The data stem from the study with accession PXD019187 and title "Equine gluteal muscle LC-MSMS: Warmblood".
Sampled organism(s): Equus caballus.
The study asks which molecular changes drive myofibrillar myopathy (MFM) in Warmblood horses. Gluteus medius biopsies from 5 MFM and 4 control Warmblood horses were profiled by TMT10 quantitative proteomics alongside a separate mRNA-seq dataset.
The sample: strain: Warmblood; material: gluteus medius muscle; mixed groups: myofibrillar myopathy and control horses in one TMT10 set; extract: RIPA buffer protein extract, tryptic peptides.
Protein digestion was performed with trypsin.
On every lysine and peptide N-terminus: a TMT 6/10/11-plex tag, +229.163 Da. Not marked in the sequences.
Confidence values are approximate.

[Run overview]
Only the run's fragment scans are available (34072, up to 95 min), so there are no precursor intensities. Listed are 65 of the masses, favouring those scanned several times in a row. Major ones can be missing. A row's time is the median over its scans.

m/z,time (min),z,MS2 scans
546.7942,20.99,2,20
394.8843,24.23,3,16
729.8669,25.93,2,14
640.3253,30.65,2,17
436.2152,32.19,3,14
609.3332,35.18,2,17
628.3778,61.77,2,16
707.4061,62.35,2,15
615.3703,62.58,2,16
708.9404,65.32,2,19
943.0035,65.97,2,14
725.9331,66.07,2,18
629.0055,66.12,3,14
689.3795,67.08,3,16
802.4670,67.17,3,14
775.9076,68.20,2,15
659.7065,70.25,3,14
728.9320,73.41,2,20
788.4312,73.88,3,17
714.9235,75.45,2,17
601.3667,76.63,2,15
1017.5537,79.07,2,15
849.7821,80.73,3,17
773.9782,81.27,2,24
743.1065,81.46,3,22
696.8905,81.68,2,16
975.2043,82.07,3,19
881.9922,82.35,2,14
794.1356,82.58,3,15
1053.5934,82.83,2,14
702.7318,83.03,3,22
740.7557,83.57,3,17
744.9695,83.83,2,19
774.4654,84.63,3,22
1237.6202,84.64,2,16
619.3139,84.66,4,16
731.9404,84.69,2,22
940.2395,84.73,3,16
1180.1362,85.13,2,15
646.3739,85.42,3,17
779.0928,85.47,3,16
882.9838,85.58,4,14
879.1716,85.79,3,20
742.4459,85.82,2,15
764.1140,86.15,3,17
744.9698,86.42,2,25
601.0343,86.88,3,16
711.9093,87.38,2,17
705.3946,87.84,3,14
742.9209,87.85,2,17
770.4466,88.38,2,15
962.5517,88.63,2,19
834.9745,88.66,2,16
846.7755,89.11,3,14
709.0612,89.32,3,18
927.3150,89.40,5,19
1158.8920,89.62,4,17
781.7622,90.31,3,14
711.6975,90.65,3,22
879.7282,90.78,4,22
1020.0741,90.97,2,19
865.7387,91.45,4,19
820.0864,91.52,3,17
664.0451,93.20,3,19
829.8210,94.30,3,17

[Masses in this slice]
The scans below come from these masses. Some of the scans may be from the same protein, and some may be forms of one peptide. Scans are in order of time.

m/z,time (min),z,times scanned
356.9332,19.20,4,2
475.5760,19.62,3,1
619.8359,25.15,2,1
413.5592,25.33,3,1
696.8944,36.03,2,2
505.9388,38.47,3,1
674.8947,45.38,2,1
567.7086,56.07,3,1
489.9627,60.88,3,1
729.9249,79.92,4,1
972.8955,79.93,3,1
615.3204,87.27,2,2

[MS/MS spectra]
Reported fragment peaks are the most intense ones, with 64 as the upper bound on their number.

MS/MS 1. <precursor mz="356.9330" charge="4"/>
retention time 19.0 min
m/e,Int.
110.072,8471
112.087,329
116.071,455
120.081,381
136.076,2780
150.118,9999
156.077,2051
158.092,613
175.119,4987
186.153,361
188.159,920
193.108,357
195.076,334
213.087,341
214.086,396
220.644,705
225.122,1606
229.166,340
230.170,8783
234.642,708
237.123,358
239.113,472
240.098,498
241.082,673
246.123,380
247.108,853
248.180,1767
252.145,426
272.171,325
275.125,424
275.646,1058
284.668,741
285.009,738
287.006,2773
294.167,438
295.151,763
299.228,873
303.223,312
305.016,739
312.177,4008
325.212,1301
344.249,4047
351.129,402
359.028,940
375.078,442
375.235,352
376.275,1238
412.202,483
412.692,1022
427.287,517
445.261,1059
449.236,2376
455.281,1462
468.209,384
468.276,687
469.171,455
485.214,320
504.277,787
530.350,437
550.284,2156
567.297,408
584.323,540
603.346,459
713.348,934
Sequence: PQEQYTHHR
ID confidence: 0.99
From: Sarcoglycan delta (SGCD, F6TWW7)
Interpreted peaks:
mz,ion
175.12,y1
312.18,y2
449.24,y3
225.12,y3++
550.28,y4
275.65,y4++
713.35,y5
455.28,b2
584.32,b3
158.09,y1-NH3
294.17,y2-H2O
295.15,y2-NH3
412.20,y6-H2O++
412.69,y6-NH3++
567.30,b3-NH3
299.23,a1
427.29,a2
239.11,TH internal
275.13,HH internal
110.07,imm H
112.09,imm R-NH3
136.08,imm Y
230.17,whole tag

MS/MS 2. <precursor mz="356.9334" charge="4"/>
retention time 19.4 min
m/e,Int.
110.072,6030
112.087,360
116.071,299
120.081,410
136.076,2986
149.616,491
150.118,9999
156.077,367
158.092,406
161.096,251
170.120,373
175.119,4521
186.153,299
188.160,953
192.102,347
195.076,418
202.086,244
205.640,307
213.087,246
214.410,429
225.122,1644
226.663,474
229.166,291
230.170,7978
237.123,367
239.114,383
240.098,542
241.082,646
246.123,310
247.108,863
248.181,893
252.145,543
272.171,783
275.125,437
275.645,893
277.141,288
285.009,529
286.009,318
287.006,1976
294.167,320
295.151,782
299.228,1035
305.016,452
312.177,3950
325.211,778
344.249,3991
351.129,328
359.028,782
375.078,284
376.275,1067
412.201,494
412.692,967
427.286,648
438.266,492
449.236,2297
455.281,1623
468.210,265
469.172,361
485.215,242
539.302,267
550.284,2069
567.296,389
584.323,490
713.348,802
Same precursor as scan 1 and at about the same time. Recurring here: scan 1's b3, y1, y2, y3, y3++, y4, y4++ and y5.
Sequence: PQEQYTHHR
ID confidence: 0.99
From: Sarcoglycan delta (SGCD, F6TWW7)
Interpreted peaks:
mz,ion
175.12,y1
312.18,y2
449.24,y3
225.12,y3++
550.28,y4
275.65,y4++
713.35,y5
455.28,b2
584.32,b3
158.09,y1-NH3
294.17,y2-H2O
295.15,y2-NH3
412.20,y6-H2O++
412.69,y6-NH3++
567.30,b3-NH3
299.23,a1
427.29,a2
239.11,TH internal
275.13,HH internal
110.07,imm H
112.09,imm R-NH3
136.08,imm Y
230.17,whole tag

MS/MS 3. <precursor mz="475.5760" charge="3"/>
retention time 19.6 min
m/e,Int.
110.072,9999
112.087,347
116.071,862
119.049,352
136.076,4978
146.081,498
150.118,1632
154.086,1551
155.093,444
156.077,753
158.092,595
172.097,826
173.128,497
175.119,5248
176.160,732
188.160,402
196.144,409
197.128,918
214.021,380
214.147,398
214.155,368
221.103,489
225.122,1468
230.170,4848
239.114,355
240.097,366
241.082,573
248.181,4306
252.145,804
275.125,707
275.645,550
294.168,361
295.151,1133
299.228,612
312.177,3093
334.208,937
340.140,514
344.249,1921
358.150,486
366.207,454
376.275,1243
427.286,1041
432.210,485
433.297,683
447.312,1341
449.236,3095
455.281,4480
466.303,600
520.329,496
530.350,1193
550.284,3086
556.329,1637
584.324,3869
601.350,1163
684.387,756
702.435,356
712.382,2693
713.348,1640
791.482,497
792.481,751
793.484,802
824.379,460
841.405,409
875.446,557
Same neutral mass as scan 2, at another charge and at about the same time. Recurring here: scan 2's b3, y1, y2, y3, y3++, y4, y4++ and y5.
Sequence: PQEQYTHHR
ID confidence: 0.99
From: Sarcoglycan delta (SGCD, F6TWW7)
Interpreted peaks:
mz,ion
175.12,y1
312.18,y2
449.24,y3
225.12,y3++
550.28,y4
275.65,y4++
713.35,y5
841.41,y6
455.28,b2
584.32,b3
712.38,b4
875.45,b5
158.09,y1-NH3
294.17,y2-H2O
295.15,y2-NH3
432.21,y3-NH3
824.38,y6-NH3
299.23,a1
427.29,a2
556.33,a3
684.39,a4
221.10,TH-H2O internal
239.11,TH internal
275.13,HH internal
110.07,imm H
112.09,imm R-NH3
136.08,imm Y
230.17,whole tag

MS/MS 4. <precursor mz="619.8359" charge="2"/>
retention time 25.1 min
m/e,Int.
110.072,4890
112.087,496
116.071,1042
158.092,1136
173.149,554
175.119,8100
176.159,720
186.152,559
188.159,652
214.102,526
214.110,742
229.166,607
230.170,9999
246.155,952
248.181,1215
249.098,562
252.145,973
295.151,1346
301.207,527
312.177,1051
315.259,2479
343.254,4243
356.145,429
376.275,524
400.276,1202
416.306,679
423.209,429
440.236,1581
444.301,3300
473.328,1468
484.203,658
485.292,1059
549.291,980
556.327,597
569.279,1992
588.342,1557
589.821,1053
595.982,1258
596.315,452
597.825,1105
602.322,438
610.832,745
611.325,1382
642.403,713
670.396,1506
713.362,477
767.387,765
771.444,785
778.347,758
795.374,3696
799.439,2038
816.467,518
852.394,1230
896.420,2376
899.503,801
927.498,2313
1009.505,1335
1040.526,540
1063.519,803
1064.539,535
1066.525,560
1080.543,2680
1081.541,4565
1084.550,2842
Sequence: LTPEEQHR
ID confidence: 0.99
From: Reticulocalbin-2 (RCN2, A0A3Q2HWB7)
Interpreted peaks:
mz,ion
175.12,y1
312.18,y2
440.24,y3
569.28,y4
795.37,y6
896.42,y7
343.25,b1
444.30,b2
670.40,b4
799.44,b5
927.50,b6
158.09,y1-NH3
295.15,y2-NH3
423.21,y3-NH3
778.35,y6-NH3
315.26,a1
416.31,a2
642.40,a4
771.44,a5
899.50,a6
610.83,parent-H2O++
611.33,parent-NH3++
356.15,PEE internal
484.20,PEEQ internal
110.07,imm H
112.09,imm R-NH3
230.17,whole tag

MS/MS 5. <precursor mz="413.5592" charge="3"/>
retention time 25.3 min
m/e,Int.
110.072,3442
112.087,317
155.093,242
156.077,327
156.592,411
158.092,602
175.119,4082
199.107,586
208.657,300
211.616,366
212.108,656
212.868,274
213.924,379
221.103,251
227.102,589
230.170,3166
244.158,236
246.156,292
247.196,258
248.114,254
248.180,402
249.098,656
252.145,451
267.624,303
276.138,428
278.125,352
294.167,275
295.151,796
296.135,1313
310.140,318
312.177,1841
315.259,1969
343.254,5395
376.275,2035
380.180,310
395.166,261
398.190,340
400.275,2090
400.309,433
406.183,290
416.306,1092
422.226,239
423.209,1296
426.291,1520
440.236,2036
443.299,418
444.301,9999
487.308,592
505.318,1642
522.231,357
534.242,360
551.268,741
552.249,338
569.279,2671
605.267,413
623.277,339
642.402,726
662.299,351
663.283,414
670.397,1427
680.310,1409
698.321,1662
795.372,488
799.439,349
The same neutral mass as scan 4, in a different charge state and at about the same time. Recurring here: scan 4's b2, b4, b5, y1, y2, y3, y4 and y6.
Sequence: LTPEEQHR
ID confidence: 0.99
From: Reticulocalbin-2 (RCN2, A0A3Q2HWB7)
Interpreted peaks:
mz,ion
175.12,y1
312.18,y2
156.59,y2++
440.24,y3
569.28,y4
698.32,y5
795.37,y6
398.19,y6++
343.25,b1
444.30,b2
670.40,b4
799.44,b5
158.09,y1-NH3
294.17,y2-H2O
295.15,y2-NH3
422.23,y3-H2O
423.21,y3-NH3
212.11,y3-NH3++
551.27,y4-H2O
552.25,y4-NH3
276.14,y4-H2O++
680.31,y5-H2O
426.29,b2-H2O
315.26,a1
416.31,a2
642.40,a4
199.11,TP internal
227.10,PE internal
395.17,EQH internal
110.07,imm H
112.09,imm R-NH3
230.17,whole tag

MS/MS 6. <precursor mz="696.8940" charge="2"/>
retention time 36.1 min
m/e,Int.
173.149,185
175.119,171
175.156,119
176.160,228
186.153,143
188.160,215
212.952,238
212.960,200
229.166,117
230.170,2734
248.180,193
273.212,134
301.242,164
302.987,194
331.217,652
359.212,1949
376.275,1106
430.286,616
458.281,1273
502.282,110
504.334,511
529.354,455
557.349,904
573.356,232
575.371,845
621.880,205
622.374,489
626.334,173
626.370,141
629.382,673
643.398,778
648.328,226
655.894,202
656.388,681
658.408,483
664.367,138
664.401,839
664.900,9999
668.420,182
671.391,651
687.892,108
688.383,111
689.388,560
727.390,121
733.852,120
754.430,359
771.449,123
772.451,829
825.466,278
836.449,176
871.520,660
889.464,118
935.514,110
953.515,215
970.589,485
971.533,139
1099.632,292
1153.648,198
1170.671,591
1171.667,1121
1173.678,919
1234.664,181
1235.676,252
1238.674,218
Sequence: EVVNM(ox)AQK
ID confidence: 0.99
From: glutathione transferase (GSTA4, A0A3Q2GXS6)
Interpreted peaks:
mz,ion
376.28,y1
504.33,y2
575.37,y3
836.45,y5
935.51,y6
359.21,b1
458.28,b2
557.35,b3
671.39,b4
889.46,b6
658.41,y4-CH4SO
772.45,y5-CH4SO
871.52,y6-CH4SO
970.59,y7-CH4SO
754.43,b5-CH4SO
825.47,b6-CH4SO
331.22,a1
430.29,a2
529.35,a3
643.40,a4
664.90,parent-CH4SO++
687.89,parent-H2O++
688.38,parent-NH3++
230.17,whole tag

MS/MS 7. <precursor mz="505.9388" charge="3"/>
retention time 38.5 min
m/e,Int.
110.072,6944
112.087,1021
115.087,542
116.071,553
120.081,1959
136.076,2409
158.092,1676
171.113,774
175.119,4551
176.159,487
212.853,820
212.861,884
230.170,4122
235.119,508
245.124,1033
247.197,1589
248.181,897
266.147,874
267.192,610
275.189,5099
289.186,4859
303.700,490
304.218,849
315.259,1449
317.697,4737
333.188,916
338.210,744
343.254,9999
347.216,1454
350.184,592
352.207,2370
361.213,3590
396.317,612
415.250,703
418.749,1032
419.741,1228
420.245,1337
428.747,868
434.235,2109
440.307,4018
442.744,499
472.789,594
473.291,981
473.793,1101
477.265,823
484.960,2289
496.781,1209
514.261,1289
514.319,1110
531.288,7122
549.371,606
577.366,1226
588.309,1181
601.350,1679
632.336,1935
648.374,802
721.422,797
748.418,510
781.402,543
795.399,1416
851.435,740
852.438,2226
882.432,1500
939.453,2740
Sequence: LPHGSYTPTGTR
ID confidence: 0.99
From: Sarcoglycan delta (SGCD, F6TWW7)
Interpreted peaks:
mz,ion
175.12,y1
333.19,y3
434.24,y4
531.29,y5
266.15,y5++
632.34,y6
795.40,y7
882.43,y8
939.45,y9
343.25,b1
440.31,b2
577.37,b3
289.19,b3++
317.70,b4++
721.42,b5
361.21,b5++
442.74,b6++
158.09,y1-NH3
514.26,y5-NH3
352.21,b5-H2O++
315.26,a1
549.37,a3
235.12,PH internal
110.07,imm H
112.09,imm R-NH3
136.08,imm Y
230.17,whole tag

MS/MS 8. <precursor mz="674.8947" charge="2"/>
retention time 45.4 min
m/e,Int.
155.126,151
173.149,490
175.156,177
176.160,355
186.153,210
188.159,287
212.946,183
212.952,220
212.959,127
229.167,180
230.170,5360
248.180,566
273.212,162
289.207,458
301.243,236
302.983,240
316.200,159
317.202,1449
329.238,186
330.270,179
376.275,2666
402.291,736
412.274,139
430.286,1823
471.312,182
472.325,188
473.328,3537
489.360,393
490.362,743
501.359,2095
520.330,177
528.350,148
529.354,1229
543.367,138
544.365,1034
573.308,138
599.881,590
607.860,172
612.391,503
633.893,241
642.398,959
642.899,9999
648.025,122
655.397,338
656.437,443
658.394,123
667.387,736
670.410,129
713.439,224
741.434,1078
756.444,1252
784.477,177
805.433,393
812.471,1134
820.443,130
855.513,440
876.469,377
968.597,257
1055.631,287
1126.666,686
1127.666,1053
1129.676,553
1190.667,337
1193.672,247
Sequence: SLVM(ox)EAPK
ID confidence: 0.99
From: Sarcoglycan delta (SGCD, F6TWW7)
Interpreted peaks:
mz,ion
376.28,y1
473.33,y2
544.37,y3
820.44,y5
317.20,b1
430.29,b2
529.35,b3
805.43,b5
876.47,b6
655.40,y4-H2O
756.44,y5-CH4SO
855.51,y6-CH4SO
968.60,y7-CH4SO
412.27,b2-H2O
612.39,b4-CH4SO
741.43,b5-CH4SO
812.47,b6-CH4SO
289.21,a1
402.29,a2
501.36,a3
642.90,parent-CH4SO++
230.17,whole tag

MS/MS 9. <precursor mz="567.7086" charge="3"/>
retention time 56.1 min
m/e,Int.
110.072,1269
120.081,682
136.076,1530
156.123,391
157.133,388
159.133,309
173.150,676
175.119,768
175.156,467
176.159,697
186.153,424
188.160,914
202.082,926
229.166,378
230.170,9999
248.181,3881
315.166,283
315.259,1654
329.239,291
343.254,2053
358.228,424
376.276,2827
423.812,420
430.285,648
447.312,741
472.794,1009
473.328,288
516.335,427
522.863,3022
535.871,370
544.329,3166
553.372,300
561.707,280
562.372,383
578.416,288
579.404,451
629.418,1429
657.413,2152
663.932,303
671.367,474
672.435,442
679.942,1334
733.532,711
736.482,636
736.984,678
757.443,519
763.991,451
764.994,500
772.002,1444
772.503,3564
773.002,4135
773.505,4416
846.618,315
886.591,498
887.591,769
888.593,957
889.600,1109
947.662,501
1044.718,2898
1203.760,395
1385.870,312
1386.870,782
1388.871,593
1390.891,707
Sequence: ISNIPTIKK
ID confidence: 0.99
From: glutathione transferase (GSTA4, A0A3Q2GXS6)
Interpreted peaks:
mz,ion
376.28,y1
733.53,y2
846.62,y3
423.81,y3++
947.66,y4
1044.72,y5
522.86,y5++
579.40,y6++
679.94,y8++
343.25,b1
430.29,b2
544.33,b3
657.41,b4
315.26,a1
516.34,a3
629.42,a4
561.71,parent-H2O+++
315.17,SNI internal
230.17,whole tag

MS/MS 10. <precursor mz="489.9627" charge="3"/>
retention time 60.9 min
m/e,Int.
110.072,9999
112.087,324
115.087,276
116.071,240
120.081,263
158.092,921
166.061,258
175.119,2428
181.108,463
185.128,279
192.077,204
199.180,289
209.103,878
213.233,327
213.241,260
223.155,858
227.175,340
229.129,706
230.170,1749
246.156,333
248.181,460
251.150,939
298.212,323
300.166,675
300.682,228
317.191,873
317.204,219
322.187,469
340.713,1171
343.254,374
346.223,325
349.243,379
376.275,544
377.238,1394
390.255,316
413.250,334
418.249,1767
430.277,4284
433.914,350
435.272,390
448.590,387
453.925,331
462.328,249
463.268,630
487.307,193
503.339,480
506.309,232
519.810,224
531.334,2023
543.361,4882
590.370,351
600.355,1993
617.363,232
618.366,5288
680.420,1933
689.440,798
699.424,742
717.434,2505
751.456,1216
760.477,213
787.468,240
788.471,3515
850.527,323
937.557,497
Sequence: STISVAHLLAAR
ID confidence: 0.99
From: Family with sequence similarity 98 member A (FAM98A, F6Z4V6)
Interpreted peaks:
mz,ion
175.12,y1
246.16,y2
317.19,y3
430.28,y4
543.36,y5
680.42,y6
340.71,y6++
751.46,y7
850.53,y8
937.56,y9
317.20,b1
418.25,b2
531.33,b3
618.37,b4
717.43,b5
788.47,b6
463.27,b7++
519.81,b8++
158.09,y1-NH3
229.13,y2-NH3
300.17,y3-NH3
413.25,y4-NH3
600.36,b4-H2O
699.42,b5-H2O
390.26,a2
503.34,a3
590.37,a4
689.44,a5
760.48,a6
181.11,AH-CO internal
185.13,LA internal
199.18,LL-CO internal
209.10,AH internal
223.16,HL-CO internal
227.18,LL internal
251.15,HL internal
298.21,LLA internal
322.19,AHL internal
435.27,AHLL internal
110.07,imm H
112.09,imm R-NH3
230.17,whole tag

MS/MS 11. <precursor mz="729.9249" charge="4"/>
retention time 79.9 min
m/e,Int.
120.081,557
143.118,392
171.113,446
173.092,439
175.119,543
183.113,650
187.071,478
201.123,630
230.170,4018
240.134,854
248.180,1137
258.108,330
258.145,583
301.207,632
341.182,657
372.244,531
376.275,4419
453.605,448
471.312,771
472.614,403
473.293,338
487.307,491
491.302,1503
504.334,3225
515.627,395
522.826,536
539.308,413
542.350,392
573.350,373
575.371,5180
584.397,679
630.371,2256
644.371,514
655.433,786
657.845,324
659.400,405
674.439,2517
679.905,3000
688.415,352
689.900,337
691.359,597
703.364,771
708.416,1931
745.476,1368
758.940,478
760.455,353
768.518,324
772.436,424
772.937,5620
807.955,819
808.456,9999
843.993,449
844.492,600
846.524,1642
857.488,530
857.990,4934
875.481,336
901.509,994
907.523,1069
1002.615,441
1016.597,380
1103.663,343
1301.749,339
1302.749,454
Sequence: TKEQVTNVGEAVVTGVTAVAQK
ID confidence: 0.99
From: Gamma-synuclein (SNCA, A0A3Q2HXE8)
Interpreted peaks:
mz,ion
376.28,y1
504.33,y2
575.37,y3
674.44,y4
745.48,y5
846.52,y6
1002.62,y8
1103.66,y9
473.29,b4++
522.83,b5++
573.35,b6++
630.37,b7++
679.91,b8++
708.42,b9++
772.94,b10++
808.46,b11++
857.99,b12++
907.52,b13++
487.31,y2-NH3
143.12,AV-CO internal
171.11,AV internal
173.09,TA internal
183.11,VT-H2O internal
187.07,GE internal
201.12,VT internal
240.13,VTG-H2O internal
258.11,EQ internal
258.15,VTG internal
230.17,whole tag

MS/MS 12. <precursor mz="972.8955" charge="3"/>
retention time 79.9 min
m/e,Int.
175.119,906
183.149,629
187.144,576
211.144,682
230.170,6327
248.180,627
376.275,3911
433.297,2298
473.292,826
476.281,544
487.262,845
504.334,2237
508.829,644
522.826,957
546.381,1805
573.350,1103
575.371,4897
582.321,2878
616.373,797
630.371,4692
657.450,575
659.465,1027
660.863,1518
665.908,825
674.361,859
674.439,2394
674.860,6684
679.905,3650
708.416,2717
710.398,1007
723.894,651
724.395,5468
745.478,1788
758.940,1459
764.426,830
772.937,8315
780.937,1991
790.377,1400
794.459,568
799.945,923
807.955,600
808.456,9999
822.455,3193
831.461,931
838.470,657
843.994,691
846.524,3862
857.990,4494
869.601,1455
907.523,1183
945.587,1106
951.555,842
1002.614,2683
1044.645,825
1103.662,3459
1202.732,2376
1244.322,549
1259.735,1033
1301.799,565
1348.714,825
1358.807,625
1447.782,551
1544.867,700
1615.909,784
Same neutral mass as scan 11, in a different charge state and at about the same time. Recurring here: scan 11's y1, y2, y3, y4, y5, y6, y8 and y9.
Sequence: TKEQVTNVGEAVVTGVTAVAQK
ID confidence: 0.99
From: Gamma-synuclein (SNCA, A0A3Q2HXE8)
Interpreted peaks:
mz,ion
376.28,y1
504.33,y2
575.37,y3
674.44,y4
745.48,y5
846.52,y6
1002.61,y8
1103.66,y9
1202.73,y10
1301.80,y11
473.29,b4++
1044.65,b5
522.83,b5++
573.35,b6++
1259.74,b7
630.37,b7++
1358.81,b8
679.91,b8++
708.42,b9++
1544.87,b10
772.94,b10++
1615.91,b11
808.46,b11++
857.99,b12++
907.52,b13++
764.43,b10-NH3++
799.95,b11-NH3++
230.17,whole tag

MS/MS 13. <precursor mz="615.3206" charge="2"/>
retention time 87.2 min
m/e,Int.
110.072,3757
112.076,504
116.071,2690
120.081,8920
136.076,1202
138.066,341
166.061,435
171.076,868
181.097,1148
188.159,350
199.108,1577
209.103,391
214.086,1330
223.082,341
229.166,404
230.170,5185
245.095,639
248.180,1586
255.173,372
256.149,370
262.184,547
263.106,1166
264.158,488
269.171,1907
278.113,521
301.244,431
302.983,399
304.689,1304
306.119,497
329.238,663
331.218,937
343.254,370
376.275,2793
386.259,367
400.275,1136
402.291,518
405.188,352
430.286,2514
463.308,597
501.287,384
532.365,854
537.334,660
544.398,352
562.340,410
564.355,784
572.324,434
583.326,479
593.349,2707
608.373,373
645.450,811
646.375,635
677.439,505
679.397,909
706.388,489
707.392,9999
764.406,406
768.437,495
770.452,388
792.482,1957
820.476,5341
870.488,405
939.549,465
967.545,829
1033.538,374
Sequence: TVYNLFM(ox)P
ID confidence: 0.99
From: glutathione transferase (GSTA4, A0A3Q2GXS6)
Interpreted peaks:
mz,ion
116.07,y1
263.11,y2
331.22,b1
430.29,b2
593.35,b3
707.39,b4
820.48,b5
967.55,b6
199.11,y2-CH4SO
245.10,y2-H2O
402.29,a2
679.40,a4
792.48,a5
939.55,a6
583.33,parent-CH4SO++
278.11,YN internal
120.08,imm F
136.08,imm Y
230.17,whole tag

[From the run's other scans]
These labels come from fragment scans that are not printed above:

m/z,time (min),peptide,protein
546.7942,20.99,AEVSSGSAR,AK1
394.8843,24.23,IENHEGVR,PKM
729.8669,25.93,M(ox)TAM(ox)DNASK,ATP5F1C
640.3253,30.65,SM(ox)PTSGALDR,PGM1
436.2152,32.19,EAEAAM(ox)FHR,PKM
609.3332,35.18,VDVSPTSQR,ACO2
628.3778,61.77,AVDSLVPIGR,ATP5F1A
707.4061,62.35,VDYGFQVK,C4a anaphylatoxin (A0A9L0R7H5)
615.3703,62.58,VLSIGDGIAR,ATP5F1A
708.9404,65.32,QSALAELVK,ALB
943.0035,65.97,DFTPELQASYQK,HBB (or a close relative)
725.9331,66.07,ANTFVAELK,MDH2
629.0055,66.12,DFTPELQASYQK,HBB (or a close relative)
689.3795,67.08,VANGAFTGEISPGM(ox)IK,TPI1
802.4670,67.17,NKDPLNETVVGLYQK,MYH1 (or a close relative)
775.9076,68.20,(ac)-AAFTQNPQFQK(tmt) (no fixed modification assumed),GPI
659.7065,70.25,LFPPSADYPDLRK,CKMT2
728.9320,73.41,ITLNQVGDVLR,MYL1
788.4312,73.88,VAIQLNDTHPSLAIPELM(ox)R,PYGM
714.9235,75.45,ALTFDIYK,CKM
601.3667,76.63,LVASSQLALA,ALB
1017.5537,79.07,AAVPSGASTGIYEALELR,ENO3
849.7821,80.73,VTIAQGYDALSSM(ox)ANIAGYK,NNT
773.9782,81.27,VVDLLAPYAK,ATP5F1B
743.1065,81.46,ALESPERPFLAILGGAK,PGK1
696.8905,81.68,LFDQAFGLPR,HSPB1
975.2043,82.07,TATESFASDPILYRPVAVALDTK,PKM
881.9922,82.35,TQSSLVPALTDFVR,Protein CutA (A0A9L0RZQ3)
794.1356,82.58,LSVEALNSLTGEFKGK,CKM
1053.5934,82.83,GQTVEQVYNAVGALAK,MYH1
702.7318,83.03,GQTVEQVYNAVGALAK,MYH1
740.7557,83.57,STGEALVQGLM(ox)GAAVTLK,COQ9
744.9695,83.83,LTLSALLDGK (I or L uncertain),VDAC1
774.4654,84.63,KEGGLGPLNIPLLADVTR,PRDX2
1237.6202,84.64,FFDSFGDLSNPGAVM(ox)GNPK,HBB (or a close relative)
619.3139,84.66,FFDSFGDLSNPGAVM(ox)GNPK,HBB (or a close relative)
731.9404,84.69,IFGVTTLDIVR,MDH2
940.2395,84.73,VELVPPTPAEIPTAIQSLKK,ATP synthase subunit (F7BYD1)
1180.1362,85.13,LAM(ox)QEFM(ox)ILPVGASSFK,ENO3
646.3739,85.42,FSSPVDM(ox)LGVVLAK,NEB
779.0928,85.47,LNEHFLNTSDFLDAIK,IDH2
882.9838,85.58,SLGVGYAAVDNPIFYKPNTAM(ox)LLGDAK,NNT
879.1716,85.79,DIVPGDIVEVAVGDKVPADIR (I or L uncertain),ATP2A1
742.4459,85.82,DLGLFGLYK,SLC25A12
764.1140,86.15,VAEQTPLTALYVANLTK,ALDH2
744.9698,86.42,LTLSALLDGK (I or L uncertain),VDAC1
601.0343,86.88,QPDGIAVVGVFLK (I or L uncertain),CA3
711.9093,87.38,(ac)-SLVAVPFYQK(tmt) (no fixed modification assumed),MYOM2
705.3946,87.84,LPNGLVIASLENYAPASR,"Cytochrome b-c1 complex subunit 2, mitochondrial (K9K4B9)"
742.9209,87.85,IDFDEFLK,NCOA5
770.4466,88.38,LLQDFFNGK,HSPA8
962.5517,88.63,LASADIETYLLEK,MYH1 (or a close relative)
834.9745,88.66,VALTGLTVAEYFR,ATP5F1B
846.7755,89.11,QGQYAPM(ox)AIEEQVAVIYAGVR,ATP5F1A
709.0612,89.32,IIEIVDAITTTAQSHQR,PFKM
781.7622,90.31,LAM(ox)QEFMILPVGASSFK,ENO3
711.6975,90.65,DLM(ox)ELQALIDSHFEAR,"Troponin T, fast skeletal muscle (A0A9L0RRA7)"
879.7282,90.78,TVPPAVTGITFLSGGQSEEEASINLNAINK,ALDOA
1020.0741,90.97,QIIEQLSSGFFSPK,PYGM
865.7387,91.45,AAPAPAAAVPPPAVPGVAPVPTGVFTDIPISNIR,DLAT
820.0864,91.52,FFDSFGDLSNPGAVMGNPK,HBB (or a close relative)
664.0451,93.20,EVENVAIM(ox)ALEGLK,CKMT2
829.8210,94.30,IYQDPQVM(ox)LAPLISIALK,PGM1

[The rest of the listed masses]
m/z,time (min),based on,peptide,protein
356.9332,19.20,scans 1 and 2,PQEQYTHHR,SGCD
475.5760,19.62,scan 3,PQEQYTHHR,SGCD
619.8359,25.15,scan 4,LTPEEQHR,RCN2
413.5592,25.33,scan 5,LTPEEQHR,RCN2
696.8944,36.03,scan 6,EVVNM(ox)AQK,GSTA4
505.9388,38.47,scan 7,LPHGSYTPTGTR,SGCD
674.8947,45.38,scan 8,SLVM(ox)EAPK,SGCD
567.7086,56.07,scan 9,ISNIPTIKK,GSTA4
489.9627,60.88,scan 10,STISVAHLLAAR,FAM98A
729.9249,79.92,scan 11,TKEQVTNVGEAVVTGVTAVAQK,SNCA
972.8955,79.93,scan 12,TKEQVTNVGEAVVTGVTAVAQK,SNCA
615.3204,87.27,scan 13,TVYNLFM(ox)P,GSTA4
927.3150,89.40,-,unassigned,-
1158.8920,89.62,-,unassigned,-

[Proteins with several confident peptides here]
- Scans 1, 2, 3, 7 and 8: 3 peptides of Sarcoglycan delta (SGCD, F6TWW7). These scans cover residues 61-69, 257-264 and 304-315 of its 348 residues.
- Scans 6, 9 and 13: 3 peptides of glutathione transferase (GSTA4, A0A3Q2GXS6). These scans cover residues 154-161, 222-230 and 249-256 of its 256 residues.